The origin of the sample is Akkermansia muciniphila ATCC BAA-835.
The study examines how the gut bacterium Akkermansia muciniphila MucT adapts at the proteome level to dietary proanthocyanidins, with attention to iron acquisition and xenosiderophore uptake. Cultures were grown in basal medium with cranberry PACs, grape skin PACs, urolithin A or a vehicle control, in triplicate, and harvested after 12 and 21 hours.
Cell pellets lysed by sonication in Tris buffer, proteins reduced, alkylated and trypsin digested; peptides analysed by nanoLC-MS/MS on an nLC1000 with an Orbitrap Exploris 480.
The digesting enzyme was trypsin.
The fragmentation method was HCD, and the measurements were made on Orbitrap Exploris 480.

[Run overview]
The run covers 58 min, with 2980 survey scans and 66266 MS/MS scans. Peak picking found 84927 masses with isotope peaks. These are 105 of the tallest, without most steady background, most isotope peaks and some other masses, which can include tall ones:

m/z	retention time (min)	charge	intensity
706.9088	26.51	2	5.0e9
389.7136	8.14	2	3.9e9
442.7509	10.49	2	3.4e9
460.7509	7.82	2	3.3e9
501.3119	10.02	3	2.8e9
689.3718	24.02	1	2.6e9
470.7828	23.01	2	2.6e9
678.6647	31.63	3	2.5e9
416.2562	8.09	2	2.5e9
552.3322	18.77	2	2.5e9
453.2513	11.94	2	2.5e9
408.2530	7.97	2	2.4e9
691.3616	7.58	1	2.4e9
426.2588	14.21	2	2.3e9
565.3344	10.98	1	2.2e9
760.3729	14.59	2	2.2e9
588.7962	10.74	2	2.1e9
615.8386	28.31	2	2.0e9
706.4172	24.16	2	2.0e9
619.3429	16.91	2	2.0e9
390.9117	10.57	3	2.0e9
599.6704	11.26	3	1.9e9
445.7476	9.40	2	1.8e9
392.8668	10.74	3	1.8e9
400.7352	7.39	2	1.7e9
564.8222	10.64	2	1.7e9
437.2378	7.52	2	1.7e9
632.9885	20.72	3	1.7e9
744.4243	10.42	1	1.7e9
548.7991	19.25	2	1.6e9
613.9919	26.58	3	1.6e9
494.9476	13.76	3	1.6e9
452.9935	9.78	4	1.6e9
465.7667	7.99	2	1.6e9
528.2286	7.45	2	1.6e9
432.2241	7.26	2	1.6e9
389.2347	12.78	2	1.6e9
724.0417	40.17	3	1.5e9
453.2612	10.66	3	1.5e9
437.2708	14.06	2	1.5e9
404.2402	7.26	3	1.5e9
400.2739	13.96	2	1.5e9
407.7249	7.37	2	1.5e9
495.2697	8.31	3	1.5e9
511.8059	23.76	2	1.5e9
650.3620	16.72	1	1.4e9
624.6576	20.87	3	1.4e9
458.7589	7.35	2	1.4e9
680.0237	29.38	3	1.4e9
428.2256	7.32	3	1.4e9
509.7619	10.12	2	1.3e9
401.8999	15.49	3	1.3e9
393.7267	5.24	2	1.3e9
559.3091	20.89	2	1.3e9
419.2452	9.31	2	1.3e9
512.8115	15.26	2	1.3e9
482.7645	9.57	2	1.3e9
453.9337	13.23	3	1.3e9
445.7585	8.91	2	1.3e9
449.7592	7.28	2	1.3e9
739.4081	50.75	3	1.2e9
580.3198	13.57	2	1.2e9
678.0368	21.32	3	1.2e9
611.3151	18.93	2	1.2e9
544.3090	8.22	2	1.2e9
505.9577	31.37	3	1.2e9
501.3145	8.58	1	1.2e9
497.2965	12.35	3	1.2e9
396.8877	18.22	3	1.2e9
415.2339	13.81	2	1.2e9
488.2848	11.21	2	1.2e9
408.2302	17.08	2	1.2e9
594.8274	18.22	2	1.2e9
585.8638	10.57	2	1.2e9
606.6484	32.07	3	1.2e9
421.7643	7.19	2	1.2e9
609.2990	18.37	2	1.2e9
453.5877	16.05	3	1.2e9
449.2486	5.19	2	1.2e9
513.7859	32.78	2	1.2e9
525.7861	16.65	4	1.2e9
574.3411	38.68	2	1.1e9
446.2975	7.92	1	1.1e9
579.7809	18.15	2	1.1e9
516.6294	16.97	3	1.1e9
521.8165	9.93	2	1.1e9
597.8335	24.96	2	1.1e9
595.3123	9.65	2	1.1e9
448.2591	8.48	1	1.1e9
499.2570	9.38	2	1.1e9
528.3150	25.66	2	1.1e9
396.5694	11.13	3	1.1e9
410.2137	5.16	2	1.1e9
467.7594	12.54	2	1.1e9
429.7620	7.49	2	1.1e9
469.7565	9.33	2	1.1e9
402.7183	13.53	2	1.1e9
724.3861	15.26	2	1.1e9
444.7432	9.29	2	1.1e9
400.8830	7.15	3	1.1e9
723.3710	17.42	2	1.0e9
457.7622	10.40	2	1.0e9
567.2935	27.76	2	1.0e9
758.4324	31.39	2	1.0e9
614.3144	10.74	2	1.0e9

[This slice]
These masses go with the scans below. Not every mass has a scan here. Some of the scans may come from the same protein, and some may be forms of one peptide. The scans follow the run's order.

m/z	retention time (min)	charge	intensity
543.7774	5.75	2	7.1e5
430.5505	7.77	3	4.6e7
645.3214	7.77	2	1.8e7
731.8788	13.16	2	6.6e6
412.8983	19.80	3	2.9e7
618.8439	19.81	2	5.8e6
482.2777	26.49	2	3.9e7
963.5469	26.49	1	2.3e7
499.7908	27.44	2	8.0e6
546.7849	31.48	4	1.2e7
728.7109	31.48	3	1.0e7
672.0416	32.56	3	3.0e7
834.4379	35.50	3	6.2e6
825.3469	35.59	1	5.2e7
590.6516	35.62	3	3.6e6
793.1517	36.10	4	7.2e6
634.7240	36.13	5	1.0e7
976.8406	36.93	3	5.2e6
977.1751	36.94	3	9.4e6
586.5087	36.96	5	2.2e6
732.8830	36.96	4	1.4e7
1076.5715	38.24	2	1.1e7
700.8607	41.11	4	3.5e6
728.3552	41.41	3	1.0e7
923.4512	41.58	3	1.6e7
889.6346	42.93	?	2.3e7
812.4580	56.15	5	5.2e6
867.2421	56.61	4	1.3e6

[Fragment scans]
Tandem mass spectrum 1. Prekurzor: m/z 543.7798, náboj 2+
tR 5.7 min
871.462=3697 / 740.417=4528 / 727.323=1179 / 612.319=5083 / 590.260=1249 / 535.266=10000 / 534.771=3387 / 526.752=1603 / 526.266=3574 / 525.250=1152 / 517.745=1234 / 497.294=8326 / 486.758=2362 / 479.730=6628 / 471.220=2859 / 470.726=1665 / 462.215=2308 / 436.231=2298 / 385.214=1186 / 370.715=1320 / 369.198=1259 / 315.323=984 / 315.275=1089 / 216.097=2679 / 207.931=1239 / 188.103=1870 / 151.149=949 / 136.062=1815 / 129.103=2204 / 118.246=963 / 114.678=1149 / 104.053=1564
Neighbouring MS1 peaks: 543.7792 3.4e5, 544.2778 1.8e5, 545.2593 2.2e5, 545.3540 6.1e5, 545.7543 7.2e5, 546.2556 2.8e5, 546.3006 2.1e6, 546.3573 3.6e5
Interpreted peaks: 104.05 imm(M) | 129.10 y1-H2O | 188.10 a2 | 216.10 b2 | 370.72 y6^2 | 436.23 y7^2 | 462.22 b8-NH3^2 | 470.73 b8^2 | 486.76 y8^2 | 497.29 y4 | 534.77 parent-H2O^2 | 535.27 parent-NH3^2 | 590.26 b5 | 612.32 y5 | 727.32 b6 | 740.42 y6 | 871.46 y7
Suggested sequence: NTMKDHGRK
Confidence: very high, 99%
Protein: Biotin synthase (bioB, B2UNW0)

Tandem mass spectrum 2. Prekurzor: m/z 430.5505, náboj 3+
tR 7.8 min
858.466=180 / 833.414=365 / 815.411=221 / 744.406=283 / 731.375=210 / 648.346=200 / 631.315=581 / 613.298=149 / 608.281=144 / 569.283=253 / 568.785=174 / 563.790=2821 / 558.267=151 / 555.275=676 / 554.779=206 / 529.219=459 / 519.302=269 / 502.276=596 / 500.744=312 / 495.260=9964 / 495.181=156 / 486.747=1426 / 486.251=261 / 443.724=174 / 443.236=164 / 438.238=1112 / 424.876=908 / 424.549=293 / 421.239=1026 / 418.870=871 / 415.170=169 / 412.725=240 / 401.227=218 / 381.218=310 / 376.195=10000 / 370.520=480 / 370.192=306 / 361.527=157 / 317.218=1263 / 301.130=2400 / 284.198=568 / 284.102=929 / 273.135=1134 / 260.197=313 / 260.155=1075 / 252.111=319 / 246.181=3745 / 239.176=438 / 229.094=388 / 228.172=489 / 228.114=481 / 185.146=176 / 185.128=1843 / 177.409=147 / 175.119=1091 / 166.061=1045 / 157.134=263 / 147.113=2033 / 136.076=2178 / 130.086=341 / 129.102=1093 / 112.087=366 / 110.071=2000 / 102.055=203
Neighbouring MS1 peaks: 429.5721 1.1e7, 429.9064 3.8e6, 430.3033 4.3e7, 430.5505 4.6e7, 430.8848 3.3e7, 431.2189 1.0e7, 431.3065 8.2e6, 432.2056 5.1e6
Interpreted peaks: 102.06 imm(E) | 110.07 imm(H) | 112.09 imm(R-NH3) | 136.08 imm(Y) | 175.12 y1 | 229.09 NN internal | 252.11 HN internal | 260.16 y4^2 | 273.14 a2 | 301.13 b2 | 376.20 y9^3 | 381.22 y6^2 | 401.23 y3-NH3 | 415.17 b3 | 424.55 parent-H2O^3 | 424.88 parent-NH3^3 | 438.24 y7^2 | 486.25 y8-H2O^2 | 486.75 y8-NH3^2 | 495.26 y8^2 | 502.28 y4-NH3 | 519.30 y4 | 529.22 b4 | 554.78 y9-H2O^2 | 555.28 y9-NH3^2 | 558.27 b9^2 | 563.79 y9^2 | 631.32 y5-NH3 | 648.35 y5 | 744.41 y6-NH3
Suggested sequence: YHNNLETSRR
Confidence: very high, 99%
Protein: Biotin synthase (bioB, B2UNW0)

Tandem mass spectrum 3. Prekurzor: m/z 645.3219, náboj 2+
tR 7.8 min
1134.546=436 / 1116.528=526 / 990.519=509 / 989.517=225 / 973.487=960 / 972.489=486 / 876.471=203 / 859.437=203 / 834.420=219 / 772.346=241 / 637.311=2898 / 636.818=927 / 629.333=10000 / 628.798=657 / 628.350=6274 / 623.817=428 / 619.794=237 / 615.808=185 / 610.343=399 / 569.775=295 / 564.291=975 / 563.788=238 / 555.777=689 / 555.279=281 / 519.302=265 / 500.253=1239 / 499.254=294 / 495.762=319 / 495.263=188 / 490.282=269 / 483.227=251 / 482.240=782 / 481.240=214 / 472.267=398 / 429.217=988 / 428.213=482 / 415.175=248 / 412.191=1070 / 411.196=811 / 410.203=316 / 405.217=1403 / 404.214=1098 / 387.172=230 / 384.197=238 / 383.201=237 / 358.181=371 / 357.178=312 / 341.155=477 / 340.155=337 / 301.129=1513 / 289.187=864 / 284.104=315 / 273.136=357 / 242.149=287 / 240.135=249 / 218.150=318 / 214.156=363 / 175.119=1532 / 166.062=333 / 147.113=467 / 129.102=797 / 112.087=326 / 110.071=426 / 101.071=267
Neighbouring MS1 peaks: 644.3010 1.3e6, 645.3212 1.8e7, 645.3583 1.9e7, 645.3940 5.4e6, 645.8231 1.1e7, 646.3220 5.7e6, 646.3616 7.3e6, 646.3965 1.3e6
The same neutral mass as scan 2, at another charge and at about the same time. Shared peaks include scan 2's b2, b3, y1, y4, y8^2 and y9^2.
Interpreted peaks: 110.07 imm(H) | 112.09 imm(R-NH3) | 175.12 y1 | 273.14 a2 | 301.13 b2 | 387.17 a3 | 415.18 b3 | 495.26 y8^2 | 519.30 y4 | 555.28 y9-NH3^2 | 563.79 y9^2 | 636.82 parent-NH3^2 | 972.49 y8-NH3 | 989.52 y8
Suggested sequence: YHNNLETSRR
Confidence: high, 90%
Protein: Biotin synthase (bioB, B2UNW0)

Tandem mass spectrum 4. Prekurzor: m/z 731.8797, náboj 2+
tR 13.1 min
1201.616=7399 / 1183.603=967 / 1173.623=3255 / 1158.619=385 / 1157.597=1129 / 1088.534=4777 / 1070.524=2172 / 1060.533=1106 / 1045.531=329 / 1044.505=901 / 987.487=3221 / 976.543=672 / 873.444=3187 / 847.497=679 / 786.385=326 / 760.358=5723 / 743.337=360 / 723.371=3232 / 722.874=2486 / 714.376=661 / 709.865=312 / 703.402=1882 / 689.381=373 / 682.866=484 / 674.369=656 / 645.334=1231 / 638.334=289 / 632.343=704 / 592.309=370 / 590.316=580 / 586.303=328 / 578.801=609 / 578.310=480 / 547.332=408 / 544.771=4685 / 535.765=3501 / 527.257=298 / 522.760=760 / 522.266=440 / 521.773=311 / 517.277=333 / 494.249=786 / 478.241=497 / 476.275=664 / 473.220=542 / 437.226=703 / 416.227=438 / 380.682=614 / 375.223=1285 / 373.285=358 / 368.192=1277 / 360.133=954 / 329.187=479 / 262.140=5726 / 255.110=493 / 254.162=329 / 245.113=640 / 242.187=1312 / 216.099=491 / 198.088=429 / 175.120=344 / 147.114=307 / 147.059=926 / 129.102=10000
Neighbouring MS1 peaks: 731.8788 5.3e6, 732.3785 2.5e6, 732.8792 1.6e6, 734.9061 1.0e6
Interpreted peaks: 198.09 NT-H2O internal | 216.10 NT internal | 242.19 LK internal | 245.11 y2-NH3 | 262.14 y2 | 375.22 y3 | 380.68 b7^2 | 416.23 b4 | 437.23 b8^2 | 476.28 y4 | 494.25 b9^2 | 517.28 b5 | 535.77 b10-H2O^2 | 544.77 b10^2 | 590.32 y5 | 592.31 b11-H2O^2 | 645.33 b6 | 703.40 y6 | 722.87 parent-H2O^2 | 723.37 parent-NH3^2 | 743.34 b7-NH3 | 760.36 b7 | 873.44 b8 | 987.49 b9 | 1060.53 a10 | 1070.52 b10-H2O | 1088.53 b10 | 1173.62 a11 | 1183.60 b11-H2O | 1201.62 b11
Suggested sequence: RTASTQDLNTLKD
Confidence: very high, 99%
Protein: NADH-quinone oxidoreductase subunit K (nuoK, B2ULY3)

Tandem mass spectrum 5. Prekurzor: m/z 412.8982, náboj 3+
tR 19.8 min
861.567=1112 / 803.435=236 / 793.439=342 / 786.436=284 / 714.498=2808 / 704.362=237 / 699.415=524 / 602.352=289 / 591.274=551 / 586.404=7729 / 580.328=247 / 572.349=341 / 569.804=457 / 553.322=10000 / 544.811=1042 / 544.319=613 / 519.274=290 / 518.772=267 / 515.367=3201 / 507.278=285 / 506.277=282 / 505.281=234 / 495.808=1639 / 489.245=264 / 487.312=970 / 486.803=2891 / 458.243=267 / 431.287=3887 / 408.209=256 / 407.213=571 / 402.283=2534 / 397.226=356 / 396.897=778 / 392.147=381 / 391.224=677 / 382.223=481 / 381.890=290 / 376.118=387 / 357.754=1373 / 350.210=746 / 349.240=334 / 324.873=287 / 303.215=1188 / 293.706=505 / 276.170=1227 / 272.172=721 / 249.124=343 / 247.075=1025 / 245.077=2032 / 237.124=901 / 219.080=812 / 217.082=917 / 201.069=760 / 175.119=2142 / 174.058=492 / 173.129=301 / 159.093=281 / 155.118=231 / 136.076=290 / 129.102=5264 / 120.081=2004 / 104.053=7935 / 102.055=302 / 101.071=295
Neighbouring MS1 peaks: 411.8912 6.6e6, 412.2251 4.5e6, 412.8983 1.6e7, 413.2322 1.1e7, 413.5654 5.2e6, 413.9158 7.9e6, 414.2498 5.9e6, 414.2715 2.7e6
Interpreted peaks: 102.06 imm(E) | 104.05 imm(M) | 120.08 imm(F) | 175.12 y1 | 217.08 DE-CO internal | 219.08 a2 | 245.08 DE internal | 247.08 b2 | 276.17 FK internal | 293.71 y5^2 | 303.22 y2 | 349.24 y6-NH3^2 | 357.75 y6^2 | 376.12 b3 | 392.15 DEF internal | 402.28 y3 | 431.29 y7^2 | 486.80 y8-H2O^2 | 495.81 y8^2 | 515.37 y4 | 544.32 y9-H2O^2 | 544.81 y9-NH3^2 | 553.32 y9^2 | 586.40 y5 | 714.50 y6 | 861.57 y7
Suggested sequence: MDEFKALVKR
Confidence: very high, 99%
Protein: Alpha amylase catalytic region (Amuc_1637, B2UM13)

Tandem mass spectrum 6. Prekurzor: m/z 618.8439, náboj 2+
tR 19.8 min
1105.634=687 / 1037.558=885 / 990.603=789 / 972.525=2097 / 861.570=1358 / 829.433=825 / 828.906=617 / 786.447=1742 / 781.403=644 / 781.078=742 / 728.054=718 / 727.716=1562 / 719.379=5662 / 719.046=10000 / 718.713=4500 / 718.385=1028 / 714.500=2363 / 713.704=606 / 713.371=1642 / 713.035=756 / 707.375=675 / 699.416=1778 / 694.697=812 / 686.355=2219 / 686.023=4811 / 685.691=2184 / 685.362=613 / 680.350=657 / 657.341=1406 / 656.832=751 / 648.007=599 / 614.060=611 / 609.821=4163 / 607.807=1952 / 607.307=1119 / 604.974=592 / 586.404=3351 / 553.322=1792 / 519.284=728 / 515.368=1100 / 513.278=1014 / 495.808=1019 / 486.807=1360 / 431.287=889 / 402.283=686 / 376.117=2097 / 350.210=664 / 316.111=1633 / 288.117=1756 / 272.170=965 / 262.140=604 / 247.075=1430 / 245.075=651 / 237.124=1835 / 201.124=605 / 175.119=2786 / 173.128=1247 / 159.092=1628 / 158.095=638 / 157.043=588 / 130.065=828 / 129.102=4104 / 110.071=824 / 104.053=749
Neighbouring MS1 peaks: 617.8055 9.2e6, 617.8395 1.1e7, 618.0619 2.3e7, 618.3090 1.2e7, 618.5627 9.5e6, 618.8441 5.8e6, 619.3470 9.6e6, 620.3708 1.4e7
The same neutral mass as scan 5, at another charge and at about the same time. Recurring here: scan 5's y3, y4, y5, y6, y7, y7^2, y8^2 and y9^2.
Interpreted peaks: 104.05 imm(M) | 158.10 y1-NH3 | 175.12 y1 | 247.08 b2 | 376.12 b3 | 402.28 y3 | 431.29 y7^2 | 486.81 y8-H2O^2 | 495.81 y8^2 | 515.37 y4 | 553.32 y9^2 | 586.40 y5 | 714.50 y6 | 861.57 y7 | 990.60 y8 | 1105.63 y9
Suggested sequence: MDEFKALVKR
Confidence: very high, 99%
Protein: Alpha amylase catalytic region (Amuc_1637, B2UM13)

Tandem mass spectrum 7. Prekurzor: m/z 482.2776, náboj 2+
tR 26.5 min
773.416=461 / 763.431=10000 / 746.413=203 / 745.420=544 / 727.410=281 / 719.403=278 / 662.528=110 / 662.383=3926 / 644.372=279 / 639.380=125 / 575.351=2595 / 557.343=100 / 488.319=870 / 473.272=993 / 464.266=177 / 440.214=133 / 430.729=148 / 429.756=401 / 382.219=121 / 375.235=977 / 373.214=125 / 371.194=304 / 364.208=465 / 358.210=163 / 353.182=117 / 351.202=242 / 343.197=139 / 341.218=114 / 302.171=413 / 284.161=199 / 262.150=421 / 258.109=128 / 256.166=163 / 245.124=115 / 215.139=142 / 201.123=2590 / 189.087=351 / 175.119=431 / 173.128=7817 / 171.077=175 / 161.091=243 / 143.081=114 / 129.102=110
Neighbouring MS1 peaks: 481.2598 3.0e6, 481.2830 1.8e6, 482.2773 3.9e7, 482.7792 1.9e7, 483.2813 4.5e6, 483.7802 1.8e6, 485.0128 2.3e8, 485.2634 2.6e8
Interpreted peaks: 161.09 TS-CO internal | 171.08 TS-H2O internal | 173.13 a2 | 175.12 y1 | 189.09 TS internal | 201.12 b2 | 215.14 LT internal | 245.12 y2-NH3 | 262.15 y2 | 284.16 b3-H2O | 302.17 b3 | 358.21 y3-NH3 | 371.19 b4-H2O | 373.21 y7-H2O^2 | 375.24 y3 | 382.22 y7^2 | 429.76 y8-H2O^2 | 473.27 parent-H2O^2 | 488.32 y4 | 557.34 y5-H2O | 575.35 y5 | 644.37 y6-H2O | 662.38 y6 | 745.42 y7-H2O | 763.43 y7
Suggested sequence: SLTSSLLSR
Confidence: very high, 99%
Protein: Biotin synthase (bioB, B2UNW0)

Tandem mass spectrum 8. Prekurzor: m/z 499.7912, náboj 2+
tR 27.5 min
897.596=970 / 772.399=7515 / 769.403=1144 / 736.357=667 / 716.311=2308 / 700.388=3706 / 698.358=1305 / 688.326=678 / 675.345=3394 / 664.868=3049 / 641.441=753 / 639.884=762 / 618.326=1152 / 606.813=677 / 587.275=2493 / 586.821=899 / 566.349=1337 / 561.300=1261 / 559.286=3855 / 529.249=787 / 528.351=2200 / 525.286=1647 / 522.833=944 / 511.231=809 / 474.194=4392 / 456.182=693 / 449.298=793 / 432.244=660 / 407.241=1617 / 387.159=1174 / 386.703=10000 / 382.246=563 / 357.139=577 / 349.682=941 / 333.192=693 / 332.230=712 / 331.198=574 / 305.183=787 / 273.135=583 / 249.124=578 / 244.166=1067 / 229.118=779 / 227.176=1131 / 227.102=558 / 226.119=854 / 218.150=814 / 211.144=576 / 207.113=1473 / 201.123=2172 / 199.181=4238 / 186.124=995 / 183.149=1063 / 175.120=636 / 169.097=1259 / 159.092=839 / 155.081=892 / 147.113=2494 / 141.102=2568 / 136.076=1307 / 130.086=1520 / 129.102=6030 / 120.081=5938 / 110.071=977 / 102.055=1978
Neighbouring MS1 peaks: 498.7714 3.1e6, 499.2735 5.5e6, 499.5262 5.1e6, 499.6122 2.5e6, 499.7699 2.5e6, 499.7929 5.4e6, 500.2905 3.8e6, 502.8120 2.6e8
Interpreted peaks: 129.10 y1-H2O | 130.09 y1-NH3 | 147.11 y1 | 159.09 imm(W) | 199.18 a2 | 227.18 b2 | 244.17 y2 | 331.20 y3 | 386.70 y7^2 | 432.24 y4 | 618.33 y5 | 675.35 y6 | 772.40 y7
Suggested sequence: LLPGWTSPK
Confidence: high, 90%
Protein: Alpha amylase catalytic region (Amuc_1637, B2UM13)
Probably co-isolated: RDDSLEFSFGAKLPVGKK [z=4] - 332.23 y3 | 474.19 b4 | 528.35 y5 | 587.28 b5

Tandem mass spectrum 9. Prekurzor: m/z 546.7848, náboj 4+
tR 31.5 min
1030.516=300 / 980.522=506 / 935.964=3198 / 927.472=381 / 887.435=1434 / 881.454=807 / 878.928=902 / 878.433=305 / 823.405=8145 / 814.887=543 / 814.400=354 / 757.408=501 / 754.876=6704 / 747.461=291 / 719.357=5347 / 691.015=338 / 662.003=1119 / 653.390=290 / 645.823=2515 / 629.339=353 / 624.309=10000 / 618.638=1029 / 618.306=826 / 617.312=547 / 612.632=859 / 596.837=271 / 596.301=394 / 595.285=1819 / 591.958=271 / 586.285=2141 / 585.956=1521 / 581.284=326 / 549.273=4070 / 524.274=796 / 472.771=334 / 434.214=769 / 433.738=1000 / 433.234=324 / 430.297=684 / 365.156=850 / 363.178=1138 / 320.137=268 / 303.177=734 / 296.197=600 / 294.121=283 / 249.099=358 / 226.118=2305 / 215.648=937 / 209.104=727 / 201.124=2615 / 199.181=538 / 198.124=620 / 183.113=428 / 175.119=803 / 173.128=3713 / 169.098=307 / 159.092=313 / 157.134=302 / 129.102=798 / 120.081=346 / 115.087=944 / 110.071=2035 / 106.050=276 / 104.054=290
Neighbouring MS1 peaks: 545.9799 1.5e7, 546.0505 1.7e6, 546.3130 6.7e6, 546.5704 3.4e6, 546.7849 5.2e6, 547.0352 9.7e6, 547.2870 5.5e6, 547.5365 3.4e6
Interpreted peaks: 110.07 imm(H) | 120.08 imm(F) | 159.09 imm(W) | 173.13 a2 | 175.12 y1 | 183.11 b2-H2O | 198.12 PQ-CO internal | 201.12 b2 | 209.10 HA internal | 215.65 y3^2 | 226.12 PQ internal | 296.20 b3-H2O | 363.18 PQH internal | 434.21 PQHA internal | 472.77 y8^2 | 524.27 y9^2 | 549.27 y14^3 | 581.28 PQHAF internal | 591.96 y15^3 | 617.31 y10^2 | 624.31 y16^3 | 629.34 y5-NH3 | 645.82 y11^2 | 662.00 y17^3 | 691.02 y18^3 | 719.36 y12^2 | 754.88 y13^2 | 814.40 y14-H2O^2 | 814.89 y14-NH3^2 | 823.41 y14^2 | 878.43 y15-H2O^2 | 878.93 y15-NH3^2 | 887.44 y15^2 | 935.96 y16^2 | 1030.52 y9-NH3
Suggested sequence: ISIPQHAFGWCGIQTDRVR
Confidence: very high, 99%
Protein: Alpha amylase catalytic region (Amuc_1637, B2UM13)

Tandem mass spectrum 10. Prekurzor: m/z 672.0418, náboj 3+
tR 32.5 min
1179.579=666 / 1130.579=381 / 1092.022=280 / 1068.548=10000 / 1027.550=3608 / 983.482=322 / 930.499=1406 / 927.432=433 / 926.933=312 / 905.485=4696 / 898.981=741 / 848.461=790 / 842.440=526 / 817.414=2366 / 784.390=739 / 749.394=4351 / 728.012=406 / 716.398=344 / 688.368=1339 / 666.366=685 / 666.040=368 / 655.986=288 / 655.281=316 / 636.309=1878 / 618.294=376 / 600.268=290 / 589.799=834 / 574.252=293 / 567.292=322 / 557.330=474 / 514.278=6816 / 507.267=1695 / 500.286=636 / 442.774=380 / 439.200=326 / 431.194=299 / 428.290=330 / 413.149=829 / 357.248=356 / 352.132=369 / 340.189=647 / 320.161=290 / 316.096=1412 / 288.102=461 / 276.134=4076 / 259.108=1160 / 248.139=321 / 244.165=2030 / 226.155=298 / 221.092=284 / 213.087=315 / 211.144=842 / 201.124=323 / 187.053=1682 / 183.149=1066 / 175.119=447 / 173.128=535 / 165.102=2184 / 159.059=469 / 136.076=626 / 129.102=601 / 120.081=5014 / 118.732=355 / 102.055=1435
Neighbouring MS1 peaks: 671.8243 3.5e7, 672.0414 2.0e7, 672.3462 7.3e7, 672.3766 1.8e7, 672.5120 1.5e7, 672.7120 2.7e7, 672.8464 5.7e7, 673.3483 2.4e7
Interpreted peaks: none
Suggested sequence: no reliable match
Seems to contain ions of: FQYGVLEGQFR [z=2] - 175.12 y1 | 276.13 b2 | 439.20 b3 | 507.27 y4 | 636.31 y5 | 749.39 y6 | 848.46 y7 | 905.49 y8 | 1068.55 y9

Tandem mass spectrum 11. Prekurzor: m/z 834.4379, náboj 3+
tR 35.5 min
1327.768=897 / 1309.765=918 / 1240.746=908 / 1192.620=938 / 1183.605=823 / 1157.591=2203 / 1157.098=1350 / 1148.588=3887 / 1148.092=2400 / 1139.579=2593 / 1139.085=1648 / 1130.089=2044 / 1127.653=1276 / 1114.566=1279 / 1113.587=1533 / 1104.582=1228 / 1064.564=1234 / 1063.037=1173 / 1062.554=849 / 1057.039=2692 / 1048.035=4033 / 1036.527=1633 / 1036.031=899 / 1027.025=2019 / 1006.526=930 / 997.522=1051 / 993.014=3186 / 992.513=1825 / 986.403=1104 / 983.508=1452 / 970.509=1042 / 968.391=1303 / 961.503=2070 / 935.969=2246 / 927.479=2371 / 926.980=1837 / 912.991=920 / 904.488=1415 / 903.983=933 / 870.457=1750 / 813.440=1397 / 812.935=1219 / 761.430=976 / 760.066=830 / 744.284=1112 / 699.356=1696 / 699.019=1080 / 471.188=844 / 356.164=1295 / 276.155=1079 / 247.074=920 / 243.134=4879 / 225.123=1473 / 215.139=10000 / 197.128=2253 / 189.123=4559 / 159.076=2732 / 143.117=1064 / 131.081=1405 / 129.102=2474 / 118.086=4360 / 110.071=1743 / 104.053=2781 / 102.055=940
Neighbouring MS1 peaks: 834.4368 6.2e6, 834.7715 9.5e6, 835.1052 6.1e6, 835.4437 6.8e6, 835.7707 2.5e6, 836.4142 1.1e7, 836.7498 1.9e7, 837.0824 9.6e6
Interpreted peaks: 102.06 a1 | 104.05 imm(M) | 110.07 imm(H) | 118.09 y1 | 131.08 SA-CO internal | 159.08 SA internal | 189.12 y2 | 215.14 a2 | 225.12 b2-H2O | 243.13 b2 | 247.07 MD internal | 276.16 y3 | 356.16 b3-H2O | 471.19 b4-H2O | 935.97 b18^2 | 968.39 b9-H2O | 983.51 b19-H2O^2 | 986.40 b9 | 992.51 b19^2 | 993.01 b19^2 13C | 1048.04 b20-H2O^2 | 1057.04 b20^2 | 1064.56 y21^2 | 1104.58 b21-H2O^2 | 1113.59 b21^2 | 1130.09 y22^2 | 1148.09 b22-H2O^2 | 1148.59 b22-NH3^2 | 1157.10 b22^2 | 1157.59 b22^2 13C | 1183.61 b23-H2O^2 | 1192.62 b23^2
Suggested sequence: ELMDCGLSHPLKPGHVGVLELSAV
Confidence: high, 90%
Protein: Alpha amylase catalytic region (Amuc_1637, B2UM13)

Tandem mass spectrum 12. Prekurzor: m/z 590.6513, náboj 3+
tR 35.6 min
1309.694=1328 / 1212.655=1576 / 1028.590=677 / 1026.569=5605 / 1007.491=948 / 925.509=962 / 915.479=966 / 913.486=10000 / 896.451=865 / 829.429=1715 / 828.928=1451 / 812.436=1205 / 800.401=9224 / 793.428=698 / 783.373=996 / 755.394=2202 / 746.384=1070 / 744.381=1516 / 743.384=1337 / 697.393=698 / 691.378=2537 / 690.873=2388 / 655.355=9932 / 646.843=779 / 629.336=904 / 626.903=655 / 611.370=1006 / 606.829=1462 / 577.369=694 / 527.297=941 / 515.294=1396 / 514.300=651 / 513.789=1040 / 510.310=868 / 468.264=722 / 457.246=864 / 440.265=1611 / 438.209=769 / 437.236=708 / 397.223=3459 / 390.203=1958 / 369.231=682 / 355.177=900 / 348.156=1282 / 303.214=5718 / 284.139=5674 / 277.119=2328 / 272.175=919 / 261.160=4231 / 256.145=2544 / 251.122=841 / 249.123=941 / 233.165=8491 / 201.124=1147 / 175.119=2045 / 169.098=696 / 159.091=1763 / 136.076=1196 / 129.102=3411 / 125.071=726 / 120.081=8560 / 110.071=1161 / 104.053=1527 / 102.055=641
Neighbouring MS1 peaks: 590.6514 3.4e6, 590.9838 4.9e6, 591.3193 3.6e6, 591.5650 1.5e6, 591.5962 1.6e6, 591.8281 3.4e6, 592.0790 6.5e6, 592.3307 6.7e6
Interpreted peaks: 102.06 imm(E) | 120.08 imm(F) | 159.09 imm(W) | 169.10 AP internal | 175.12 y1 | 233.17 a2 | 249.12 FE-CO internal | 256.15 PW-CO internal | 261.16 b2 | 277.12 FE internal | 284.14 PW internal | 303.21 y2 | 348.16 FEA internal | 355.18 APW internal | 390.20 b3 | 397.22 PWI internal | 457.25 y8^2 | 468.26 APWI internal | 510.31 PWIL internal | 513.79 y9^2 | 515.29 y4 | 606.83 y10^2 | 629.34 y5 | 646.84 y11-NH3^2 | 655.36 y11^2 | 690.87 y12^2 | 691.38 y12^2 13C | 743.38 y6 | 746.38 y13-H2O^2 | 755.39 y13^2 | 783.37 y7-NH3 | 800.40 y7 | 828.93 y14^2 | 829.43 y14^2 13C | 896.45 y8-NH3 | 913.49 y8 | 1026.57 y9 | 1212.66 y10 | 1309.69 y11
Suggested sequence: IFEAPWILGNNPDKR
Confidence: very high, 99%
Protein: Regulatory protein GntR HTH (Amuc_1673, B2UM47)

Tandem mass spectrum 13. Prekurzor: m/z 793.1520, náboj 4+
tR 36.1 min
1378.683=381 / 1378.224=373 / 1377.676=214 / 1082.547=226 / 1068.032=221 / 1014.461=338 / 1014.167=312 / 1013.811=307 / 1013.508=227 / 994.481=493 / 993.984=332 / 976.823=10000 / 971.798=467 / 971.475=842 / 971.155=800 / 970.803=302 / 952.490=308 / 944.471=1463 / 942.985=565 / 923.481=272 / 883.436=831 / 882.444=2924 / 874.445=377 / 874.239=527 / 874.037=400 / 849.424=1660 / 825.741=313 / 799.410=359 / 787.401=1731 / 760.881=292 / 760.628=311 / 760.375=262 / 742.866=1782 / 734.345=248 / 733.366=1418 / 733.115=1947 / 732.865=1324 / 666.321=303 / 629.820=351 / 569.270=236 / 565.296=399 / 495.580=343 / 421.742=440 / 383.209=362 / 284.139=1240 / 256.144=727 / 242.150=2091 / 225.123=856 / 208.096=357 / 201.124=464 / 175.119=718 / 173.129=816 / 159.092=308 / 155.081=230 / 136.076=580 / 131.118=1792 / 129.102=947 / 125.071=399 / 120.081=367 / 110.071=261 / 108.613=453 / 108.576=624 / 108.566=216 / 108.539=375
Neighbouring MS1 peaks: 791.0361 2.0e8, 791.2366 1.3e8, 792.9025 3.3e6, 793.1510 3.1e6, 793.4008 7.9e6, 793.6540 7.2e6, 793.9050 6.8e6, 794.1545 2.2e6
Interpreted peaks: 110.07 imm(H) | 120.08 imm(F) | 159.09 imm(W) | 173.13 SL-CO internal | 175.12 y1 | 201.12 SL internal | 225.12 b2-NH3 | 242.15 b2 | 256.14 PW-CO internal | 284.14 PW internal | 383.21 PWV internal | 421.74 y6^2 | 495.58 y12^3 | 565.30 y9^2 | 569.27 PWVAD internal | 629.82 y10^2 | 732.87 y25^4 | 733.12 y25^4 13C | 733.37 y25^4 13C2 | 742.87 y12^2 | 787.40 y20^3 | 799.41 y13^2 | 825.74 y21^3 | 849.42 y22^3 | 882.44 y23^3 | 942.99 y16^2 | 944.47 y24^3 | 976.82 y25^3
Suggested sequence: LQPWVADGRFDSSLLPEESAELRNFHR
Confidence: very high, 99%
Protein: Alpha amylase catalytic region (Amuc_1637, B2UM13)

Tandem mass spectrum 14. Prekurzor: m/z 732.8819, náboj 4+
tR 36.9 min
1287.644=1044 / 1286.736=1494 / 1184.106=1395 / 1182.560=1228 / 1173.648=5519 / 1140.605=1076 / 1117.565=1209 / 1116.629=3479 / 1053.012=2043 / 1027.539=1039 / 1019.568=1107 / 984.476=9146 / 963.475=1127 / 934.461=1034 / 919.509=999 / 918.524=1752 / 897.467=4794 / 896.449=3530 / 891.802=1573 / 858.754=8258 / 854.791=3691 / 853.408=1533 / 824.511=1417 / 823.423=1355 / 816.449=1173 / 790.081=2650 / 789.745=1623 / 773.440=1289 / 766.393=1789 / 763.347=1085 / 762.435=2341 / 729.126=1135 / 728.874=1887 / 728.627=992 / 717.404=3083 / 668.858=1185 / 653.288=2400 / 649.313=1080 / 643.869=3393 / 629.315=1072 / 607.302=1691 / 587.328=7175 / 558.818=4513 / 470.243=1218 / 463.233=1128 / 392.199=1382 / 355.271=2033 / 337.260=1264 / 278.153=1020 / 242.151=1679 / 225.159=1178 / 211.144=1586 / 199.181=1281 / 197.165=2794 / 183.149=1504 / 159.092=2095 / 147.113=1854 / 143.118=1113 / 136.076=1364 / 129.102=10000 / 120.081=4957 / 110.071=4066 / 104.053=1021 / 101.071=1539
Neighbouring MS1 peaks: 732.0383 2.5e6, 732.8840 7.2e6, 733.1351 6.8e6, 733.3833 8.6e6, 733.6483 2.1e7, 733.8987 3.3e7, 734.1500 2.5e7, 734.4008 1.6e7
Interpreted peaks: 101.07 imm(Q) | 104.05 imm(M) | 110.07 imm(H) | 120.08 imm(F) | 129.10 y1-H2O | 136.08 imm(Y) | 147.11 y1 | 159.09 imm(W) | 225.16 b2-NH3 | 278.15 y2 | 337.26 b3-H2O | 355.27 b3 | 392.20 y3 | 463.23 y4 | 470.24 PLMQ internal | 607.30 PLMQH internal | 649.31 y5 | 728.63 parent-NH3^4 | 728.87 parent-NH3^4 13C | 729.13 parent-NH3^4 13C2 | 763.35 y6 | 824.51 b7 | 858.75 y22^3 | 896.45 y23^3 | 984.48 y17^2 | 1053.01 y18^2 | 1140.61 b20^2 | 1182.56 y20^2 | 1287.64 y22^2
Suggested sequence: KLLPLMQHPALDRGDFYGLNWANMK
Confidence: high, 90%
Protein: Alpha amylase catalytic region (Amuc_1637, B2UM13)
Probably co-isolated: AGLQDENRPIGSFLFLGPTGVGKTELSK [z=4] - 242.15 b3 | 762.44 y7 | 918.52 y9 | 1116.63 y11 | 1173.65 y12 | 1286.74 y13

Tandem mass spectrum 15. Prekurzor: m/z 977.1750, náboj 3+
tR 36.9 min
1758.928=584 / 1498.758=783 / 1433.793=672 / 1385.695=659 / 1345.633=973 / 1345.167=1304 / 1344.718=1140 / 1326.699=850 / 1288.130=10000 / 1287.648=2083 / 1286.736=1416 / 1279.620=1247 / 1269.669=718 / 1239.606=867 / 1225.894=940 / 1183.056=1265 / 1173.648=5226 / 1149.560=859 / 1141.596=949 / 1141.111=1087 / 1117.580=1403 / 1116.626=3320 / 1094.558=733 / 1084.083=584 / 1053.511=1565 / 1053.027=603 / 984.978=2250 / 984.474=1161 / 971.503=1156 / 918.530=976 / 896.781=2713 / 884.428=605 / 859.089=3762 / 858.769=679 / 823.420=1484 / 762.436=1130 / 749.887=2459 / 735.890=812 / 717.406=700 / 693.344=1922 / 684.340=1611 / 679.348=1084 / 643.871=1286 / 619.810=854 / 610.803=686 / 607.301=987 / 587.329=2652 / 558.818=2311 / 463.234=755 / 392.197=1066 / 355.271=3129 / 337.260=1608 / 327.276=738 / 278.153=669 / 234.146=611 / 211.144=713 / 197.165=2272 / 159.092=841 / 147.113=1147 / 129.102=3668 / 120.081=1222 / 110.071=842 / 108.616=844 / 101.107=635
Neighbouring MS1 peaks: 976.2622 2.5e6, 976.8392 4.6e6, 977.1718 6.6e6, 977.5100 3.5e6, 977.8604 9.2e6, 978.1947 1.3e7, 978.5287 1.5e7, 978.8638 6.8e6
Interpreted peaks: 101.11 a1 | 110.07 imm(H) | 120.08 imm(F) | 129.10 y1-H2O | 147.11 y1 | 159.09 imm(W) | 278.15 y2 | 327.28 a3 | 337.26 b3-H2O | 355.27 b3 | 392.20 y3 | 463.23 y4 | 859.09 y22^3 | 896.78 y23^3 | 971.50 parent-NH3^3 | 984.98 y17^2 | 1053.51 y18^2 | 1141.11 b20^2 | 1183.06 y20^2 | 1239.61 y21^2 | 1269.67 b22^2 | 1279.62 y22-NH3^2 | 1288.13 y22^2 | 1326.70 b23^2
Suggested sequence: KLLPLMQHPALDRGDFYGLN(deam)WANMK
Confidence: very low, 25%
Alternatives: KLLPLMQ(deam)HPALDRGDFYGLNWANMK - very low, 5%
Too few site-determining ions to place the modification firmly.
Protein: Alpha amylase catalytic region (Amuc_1637, B2UM13), if the peptide is right

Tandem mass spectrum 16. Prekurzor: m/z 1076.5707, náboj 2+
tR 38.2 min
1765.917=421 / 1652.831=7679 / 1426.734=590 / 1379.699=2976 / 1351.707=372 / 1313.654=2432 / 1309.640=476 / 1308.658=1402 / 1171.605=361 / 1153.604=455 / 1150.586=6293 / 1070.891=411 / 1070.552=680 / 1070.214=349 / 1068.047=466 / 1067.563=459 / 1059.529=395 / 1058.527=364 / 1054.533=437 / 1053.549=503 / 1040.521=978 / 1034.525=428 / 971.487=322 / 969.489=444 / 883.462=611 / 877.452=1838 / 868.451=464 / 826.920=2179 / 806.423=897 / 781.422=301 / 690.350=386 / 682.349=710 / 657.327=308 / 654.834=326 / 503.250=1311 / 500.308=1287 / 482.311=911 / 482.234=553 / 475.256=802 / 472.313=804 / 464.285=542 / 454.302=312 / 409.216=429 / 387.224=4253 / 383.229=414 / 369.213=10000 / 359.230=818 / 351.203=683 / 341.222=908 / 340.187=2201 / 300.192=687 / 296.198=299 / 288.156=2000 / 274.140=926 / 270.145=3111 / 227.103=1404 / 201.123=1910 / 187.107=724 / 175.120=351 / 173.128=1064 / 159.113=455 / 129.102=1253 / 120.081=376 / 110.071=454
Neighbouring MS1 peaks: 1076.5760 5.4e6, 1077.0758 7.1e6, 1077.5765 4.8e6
Interpreted peaks: 110.07 imm(H) | 159.11 SV-CO internal | 173.13 a2 | 187.11 SV internal | 201.12 b2 | 227.10 PE internal | 270.15 b3-H2O | 274.14 y3 | 288.16 b3 | 300.19 ISV internal | 340.19 IPE internal | 359.23 a4 | 369.21 b4-H2O | 387.22 b4 | 409.22 SLHA internal | 472.31 a5 | 482.23 y5 | 500.31 b5 | 503.25 PEIY internal | 657.33 y13^2 | 682.35 y7 | 781.42 y8 | 826.92 y16^2 | 868.45 y9 | 883.46 y17^2 | 1067.56 parent-H2O^2 | 1068.05 parent-NH3^2 | 1150.59 y12 | 1313.65 y13 | 1426.73 y14 | 1652.83 y16 | 1765.92 y17
Suggested sequence: SISVIPEIYPGQSVSLHAPSA
Confidence: very high, 99%
Protein: Regulatory protein GntR HTH (Amuc_1673, B2UM47)

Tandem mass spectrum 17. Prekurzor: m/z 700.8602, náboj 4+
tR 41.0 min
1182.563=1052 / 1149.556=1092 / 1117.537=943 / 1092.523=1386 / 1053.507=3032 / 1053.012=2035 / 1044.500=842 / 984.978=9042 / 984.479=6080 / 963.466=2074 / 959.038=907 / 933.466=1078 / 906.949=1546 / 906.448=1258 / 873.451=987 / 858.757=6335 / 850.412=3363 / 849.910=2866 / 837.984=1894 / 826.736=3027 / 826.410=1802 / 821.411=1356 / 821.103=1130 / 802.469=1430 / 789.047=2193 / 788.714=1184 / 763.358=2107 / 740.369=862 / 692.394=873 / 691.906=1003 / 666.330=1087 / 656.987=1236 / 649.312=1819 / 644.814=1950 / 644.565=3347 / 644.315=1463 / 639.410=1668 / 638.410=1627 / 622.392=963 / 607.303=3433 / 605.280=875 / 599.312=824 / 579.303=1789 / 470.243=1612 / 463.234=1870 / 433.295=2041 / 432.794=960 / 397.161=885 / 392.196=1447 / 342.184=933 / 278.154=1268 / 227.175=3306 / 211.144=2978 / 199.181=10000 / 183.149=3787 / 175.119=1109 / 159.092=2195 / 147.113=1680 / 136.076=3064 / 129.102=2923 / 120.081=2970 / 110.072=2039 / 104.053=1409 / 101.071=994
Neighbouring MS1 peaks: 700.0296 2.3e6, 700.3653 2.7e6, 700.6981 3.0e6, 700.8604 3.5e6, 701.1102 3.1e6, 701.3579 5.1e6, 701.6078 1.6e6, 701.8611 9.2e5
Against scan 14, this peptide measures about 128.09 Da lighter. Recurring here: scan 14's y3, y4, y5, y6, y17^2, y18^2, y20^2 and y22^3.
Interpreted peaks: 101.07 imm(Q) | 104.05 imm(M) | 110.07 imm(H) | 120.08 imm(F) | 129.10 y1-H2O | 136.08 imm(Y) | 147.11 y1 | 159.09 imm(W) | 183.15 LP-CO internal | 199.18 a2 | 211.14 LP internal | 227.18 b2 | 278.15 y2 | 342.18 PLM internal | 392.20 y3 | 463.23 y4 | 470.24 PLMQ internal | 607.30 PLMQH internal | 644.32 y22^4 | 644.57 y22^4 13C | 644.81 y22^4 13C2 | 649.31 y5 | 763.36 y6 | 788.71 y20^3 | 789.05 y20^3 13C | 826.41 y21^3 | 858.76 y22^3 | 933.47 y8 | 984.48 y17^2 | 984.98 y17^2 13C | 1044.50 y18-NH3^2 | 1053.01 y18^2 | 1053.51 y18^2 13C | 1182.56 y20^2
Suggested sequence: LLPLMQHPALDRGDFYGLNWANMK
Confidence: very high, 99%
Protein: Alpha amylase catalytic region (Amuc_1637, B2UM13)

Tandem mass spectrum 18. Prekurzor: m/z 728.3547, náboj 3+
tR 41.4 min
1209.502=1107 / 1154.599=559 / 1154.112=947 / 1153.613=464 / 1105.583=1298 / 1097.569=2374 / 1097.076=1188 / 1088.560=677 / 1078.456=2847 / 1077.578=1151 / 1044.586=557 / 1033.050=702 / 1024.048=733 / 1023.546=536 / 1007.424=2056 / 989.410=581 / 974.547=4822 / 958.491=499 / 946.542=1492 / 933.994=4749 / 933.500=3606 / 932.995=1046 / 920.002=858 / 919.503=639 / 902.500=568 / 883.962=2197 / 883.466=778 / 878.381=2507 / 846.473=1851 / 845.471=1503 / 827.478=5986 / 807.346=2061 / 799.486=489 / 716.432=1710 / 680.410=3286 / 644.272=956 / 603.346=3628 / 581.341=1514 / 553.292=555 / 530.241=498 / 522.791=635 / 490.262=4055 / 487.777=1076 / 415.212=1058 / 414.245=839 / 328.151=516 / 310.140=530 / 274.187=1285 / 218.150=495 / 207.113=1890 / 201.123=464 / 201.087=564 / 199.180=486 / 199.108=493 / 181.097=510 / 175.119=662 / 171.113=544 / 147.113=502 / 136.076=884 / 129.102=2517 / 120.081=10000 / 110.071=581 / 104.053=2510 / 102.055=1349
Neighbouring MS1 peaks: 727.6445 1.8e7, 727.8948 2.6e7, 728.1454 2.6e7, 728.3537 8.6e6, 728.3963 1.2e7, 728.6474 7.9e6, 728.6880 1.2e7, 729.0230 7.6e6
Interpreted peaks: 102.06 imm(E) | 104.05 imm(M) | 110.07 imm(H) | 120.08 b2-NH3^2 | 129.10 y1-H2O | 136.08 imm(Y) | 147.11 y1 | 201.09 AE internal | 414.25 b7^2 | 415.21 y3 | 487.78 b8^2 | 530.24 y4 | 553.29 b9^2 | 581.34 b5 | 680.41 b6 | 799.49 a7 | 807.35 y6 | 827.48 b7 | 878.38 y7 | 974.55 b8 | 989.41 y8-H2O | 1007.42 y8 | 1078.46 y9 | 1088.56 b9-NH3 | 1105.58 b9 | 1209.50 y10
Suggested sequence: VRLPDVFFMAEAYNDHMK
Confidence: very high, 99%
Protein: Alpha amylase catalytic region (Amuc_1637, B2UM13)
Probably co-isolated: KAKDAELSDFIYRVEVPTELISEVR [z=4] - 175.12 y1 | 274.19 y2 | 490.26 y4 | 603.35 y5 | 716.43 y6 | 845.47 y7 | 958.49 b9

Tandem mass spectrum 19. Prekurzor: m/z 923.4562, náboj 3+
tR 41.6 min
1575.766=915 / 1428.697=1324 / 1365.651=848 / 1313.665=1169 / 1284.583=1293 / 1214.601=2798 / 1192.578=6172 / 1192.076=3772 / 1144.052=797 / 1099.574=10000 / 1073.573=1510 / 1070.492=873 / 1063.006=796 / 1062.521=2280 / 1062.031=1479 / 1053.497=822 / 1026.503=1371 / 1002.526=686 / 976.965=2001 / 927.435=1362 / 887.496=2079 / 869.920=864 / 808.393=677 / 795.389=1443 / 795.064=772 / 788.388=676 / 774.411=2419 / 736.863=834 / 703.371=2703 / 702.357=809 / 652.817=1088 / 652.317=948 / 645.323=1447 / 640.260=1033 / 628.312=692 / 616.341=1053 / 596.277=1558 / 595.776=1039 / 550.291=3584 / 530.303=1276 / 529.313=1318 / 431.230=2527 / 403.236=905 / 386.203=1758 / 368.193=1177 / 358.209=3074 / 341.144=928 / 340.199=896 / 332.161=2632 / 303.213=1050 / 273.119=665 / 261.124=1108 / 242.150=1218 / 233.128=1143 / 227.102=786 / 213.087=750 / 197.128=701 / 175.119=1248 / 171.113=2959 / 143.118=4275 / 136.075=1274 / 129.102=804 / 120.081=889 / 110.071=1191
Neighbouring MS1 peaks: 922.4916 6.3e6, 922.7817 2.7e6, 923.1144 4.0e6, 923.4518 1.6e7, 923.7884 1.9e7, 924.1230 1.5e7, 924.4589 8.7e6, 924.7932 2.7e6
Interpreted peaks: 120.08 imm(F) | 136.08 imm(Y) | 143.12 a2 | 171.11 b2 | 175.12 y1 | 213.09 DP internal | 227.10 PE internal | 233.13 PY-CO internal | 242.15 b3 | 261.12 PY internal | 303.21 y2 | 332.16 PYA internal | 358.21 a5 | 368.19 b5-H2O | 386.20 b5 | 431.23 PYAV internal | 529.31 y4 | 550.29 y10^2 | 616.34 y5 | 628.31 b7-H2O | 645.32 PYAVVD internal | 703.37 y6 | 774.41 y7 | 788.39 y14^2 | 869.92 y15^2 | 887.50 y8 | 927.44 y16^2 | 976.97 y17^2 | 1002.53 y9 | 1026.50 y18^2 | 1053.50 y19-NH3^2 | 1099.57 y10 | 1192.08 y21^2 | 1192.58 y21^2 13C | 1214.60 y11 | 1313.67 y12 | 1428.70 y13 | 1575.77 y14
Suggested sequence: GLAGSPYAVVDYFDVDPDLASSPEKR
Confidence: very high, 99%
Protein: Alpha amylase catalytic region (Amuc_1637, B2UM13)

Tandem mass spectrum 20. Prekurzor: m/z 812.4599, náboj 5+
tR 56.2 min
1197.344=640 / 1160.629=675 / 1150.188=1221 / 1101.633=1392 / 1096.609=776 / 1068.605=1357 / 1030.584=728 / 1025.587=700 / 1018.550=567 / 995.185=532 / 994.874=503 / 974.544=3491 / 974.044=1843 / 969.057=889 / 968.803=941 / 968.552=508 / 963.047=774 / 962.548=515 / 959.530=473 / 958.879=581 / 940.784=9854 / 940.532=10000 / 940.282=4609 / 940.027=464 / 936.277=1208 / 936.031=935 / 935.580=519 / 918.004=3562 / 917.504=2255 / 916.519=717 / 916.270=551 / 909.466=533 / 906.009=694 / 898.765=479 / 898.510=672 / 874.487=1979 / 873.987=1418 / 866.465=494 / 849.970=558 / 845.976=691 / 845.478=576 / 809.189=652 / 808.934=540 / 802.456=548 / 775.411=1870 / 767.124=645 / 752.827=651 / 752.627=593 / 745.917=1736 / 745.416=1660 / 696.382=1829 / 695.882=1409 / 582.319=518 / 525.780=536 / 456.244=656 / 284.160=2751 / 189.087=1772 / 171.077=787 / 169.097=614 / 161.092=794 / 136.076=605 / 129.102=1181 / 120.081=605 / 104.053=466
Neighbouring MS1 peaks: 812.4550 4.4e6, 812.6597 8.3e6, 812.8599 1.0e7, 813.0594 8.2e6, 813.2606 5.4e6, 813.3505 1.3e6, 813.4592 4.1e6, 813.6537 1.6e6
Interpreted peaks: 104.05 imm(M) | 161.09 a2 | 171.08 b2-H2O | 189.09 b2 | 284.16 b3-H2O | 456.24 PASSL internal | 525.78 y9^2 | 582.32 y10^2 | 695.88 y12^2 | 696.38 y12^2 13C | 745.42 y13^2 | 745.92 y13^2 13C | 845.48 y15^2 | 845.98 y15^2 13C | 873.99 y16^2 | 874.49 y16^2 13C | 917.50 y17^2 | 918.00 y17^2 13C | 974.04 y18^2 | 974.54 y18^2 13C | 1030.58 y19^2
Suggested sequence: TSLPASSLVETVANKIKQMILSGSLVNILPGERELGHR
Confidence: high, 90%
Protein: Regulatory protein GntR HTH (Amuc_1673, B2UM47)

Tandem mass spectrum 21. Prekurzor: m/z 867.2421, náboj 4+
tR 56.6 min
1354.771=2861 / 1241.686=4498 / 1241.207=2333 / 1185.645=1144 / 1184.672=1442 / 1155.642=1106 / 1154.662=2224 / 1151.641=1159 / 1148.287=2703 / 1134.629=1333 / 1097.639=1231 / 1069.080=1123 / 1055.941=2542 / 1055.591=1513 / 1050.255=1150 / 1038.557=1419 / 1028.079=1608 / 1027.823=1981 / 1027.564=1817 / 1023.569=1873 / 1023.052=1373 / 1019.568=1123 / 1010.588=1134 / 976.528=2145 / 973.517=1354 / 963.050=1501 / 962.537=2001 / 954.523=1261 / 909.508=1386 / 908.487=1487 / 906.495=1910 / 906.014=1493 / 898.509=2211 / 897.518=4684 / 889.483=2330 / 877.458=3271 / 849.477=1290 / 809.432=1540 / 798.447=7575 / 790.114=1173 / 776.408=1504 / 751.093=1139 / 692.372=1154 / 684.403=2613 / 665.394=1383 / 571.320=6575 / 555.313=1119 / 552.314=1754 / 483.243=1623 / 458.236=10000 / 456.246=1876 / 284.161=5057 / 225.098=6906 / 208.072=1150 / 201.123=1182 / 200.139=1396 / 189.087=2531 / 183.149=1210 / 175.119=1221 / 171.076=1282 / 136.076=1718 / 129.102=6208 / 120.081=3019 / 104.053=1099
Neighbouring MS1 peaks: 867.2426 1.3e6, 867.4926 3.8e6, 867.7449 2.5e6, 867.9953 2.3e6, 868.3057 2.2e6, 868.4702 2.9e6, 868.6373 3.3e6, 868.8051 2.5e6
Interpreted peaks: 104.05 imm(M) | 171.08 b2-H2O | 175.12 y1 | 189.09 b2 | 201.12 SL internal | 284.16 b3-H2O | 456.25 PASSL internal | 458.24 y4 | 555.31 PASSLV internal | 571.32 y5 | 684.40 y6 | 798.45 y7 | 897.52 y8 | 1010.59 y9 | 1055.59 y30^3 | 1097.64 y10 | 1154.66 y11 | 1185.65 b12 | 1241.21 y23^2 | 1241.69 y12 | 1354.77 y13
Suggested sequence: TSLPASSLVETVANKIKQMILSGSLVNILPGER
Confidence: high, 90%
Protein: Regulatory protein GntR HTH (Amuc_1673, B2UM47)

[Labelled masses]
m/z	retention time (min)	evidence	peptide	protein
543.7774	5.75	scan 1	NTMKDHGRK	bioB
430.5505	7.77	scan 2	YHNNLETSRR	bioB
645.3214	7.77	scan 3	YHNNLETSRR	bioB
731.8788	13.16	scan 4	RTASTQDLNTLKD	nuoK
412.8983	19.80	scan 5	MDEFKALVKR	Alpha amylase catalytic region (B2UM13)
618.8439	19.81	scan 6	MDEFKALVKR	Alpha amylase catalytic region (B2UM13)
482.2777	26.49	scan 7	SLTSSLLSR	bioB
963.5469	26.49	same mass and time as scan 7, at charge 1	SLTSSLLSR	bioB
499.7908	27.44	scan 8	LLPGWTSPK	Alpha amylase catalytic region (B2UM13)
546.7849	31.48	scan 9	ISIPQHAFGWCGIQTDRVR	Alpha amylase catalytic region (B2UM13)
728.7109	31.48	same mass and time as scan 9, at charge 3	ISIPQHAFGWCGIQTDRVR	Alpha amylase catalytic region (B2UM13)
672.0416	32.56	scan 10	unknown	-
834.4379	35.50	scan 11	ELMDCGLSHPLKPGHVGVLELSAV	Alpha amylase catalytic region (B2UM13)
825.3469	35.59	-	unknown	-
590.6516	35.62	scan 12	IFEAPWILGNNPDKR	Regulatory protein GntR HTH (B2UM47)
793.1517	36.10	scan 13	LQPWVADGRFDSSLLPEESAELRNFHR	Alpha amylase catalytic region (B2UM13)
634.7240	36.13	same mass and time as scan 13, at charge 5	LQPWVADGRFDSSLLPEESAELRNFHR	Alpha amylase catalytic region (B2UM13)
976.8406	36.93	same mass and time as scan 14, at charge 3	KLLPLMQHPALDRGDFYGLNWANMK	Alpha amylase catalytic region (B2UM13)
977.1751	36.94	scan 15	KLLPLMQHPALDRGDFYGLN(deam)WANMK (only a guess)	Alpha amylase catalytic region (B2UM13), if the peptide is right
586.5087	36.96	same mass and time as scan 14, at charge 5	KLLPLMQHPALDRGDFYGLNWANMK	Alpha amylase catalytic region (B2UM13)
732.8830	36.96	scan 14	KLLPLMQHPALDRGDFYGLNWANMK	Alpha amylase catalytic region (B2UM13)
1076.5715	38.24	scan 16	SISVIPEIYPGQSVSLHAPSA	Regulatory protein GntR HTH (B2UM47)
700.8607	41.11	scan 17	LLPLMQHPALDRGDFYGLNWANMK	Alpha amylase catalytic region (B2UM13)
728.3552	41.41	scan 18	VRLPDVFFMAEAYNDHMK	Alpha amylase catalytic region (B2UM13)
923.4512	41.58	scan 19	GLAGSPYAVVDYFDVDPDLASSPEKR	Alpha amylase catalytic region (B2UM13)
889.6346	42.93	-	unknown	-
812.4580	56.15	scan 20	TSLPASSLVETVANKIKQMILSGSLVNILPGERELGHR	Regulatory protein GntR HTH (B2UM47)
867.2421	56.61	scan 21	TSLPASSLVETVANKIKQMILSGSLVNILPGER	Regulatory protein GntR HTH (B2UM47)

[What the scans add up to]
- Scans 1, 2, 3 and 7: 3 peptides of Biotin synthase (bioB, B2UNW0). These scans cover residues 2-10, 160-169 and 274-282 of its 321 residues.
- Scans 5, 6, 8, 9, 11, 13, 14, 17, 18 and 19: 9 peptides of Alpha amylase catalytic region (Amuc_1637, B2UM13). These scans cover residues 65-100, 213-221, 268-285, 416-467, 515-533 and 551-574 of its 574 residues. Scan 15 may belong here too.
- Scans 12, 16, 20 and 21: 4 peptides of Regulatory protein GntR HTH (Amuc_1673, B2UM47). These scans cover residues 2-39, 130-144 and 346-366 of its 366 residues.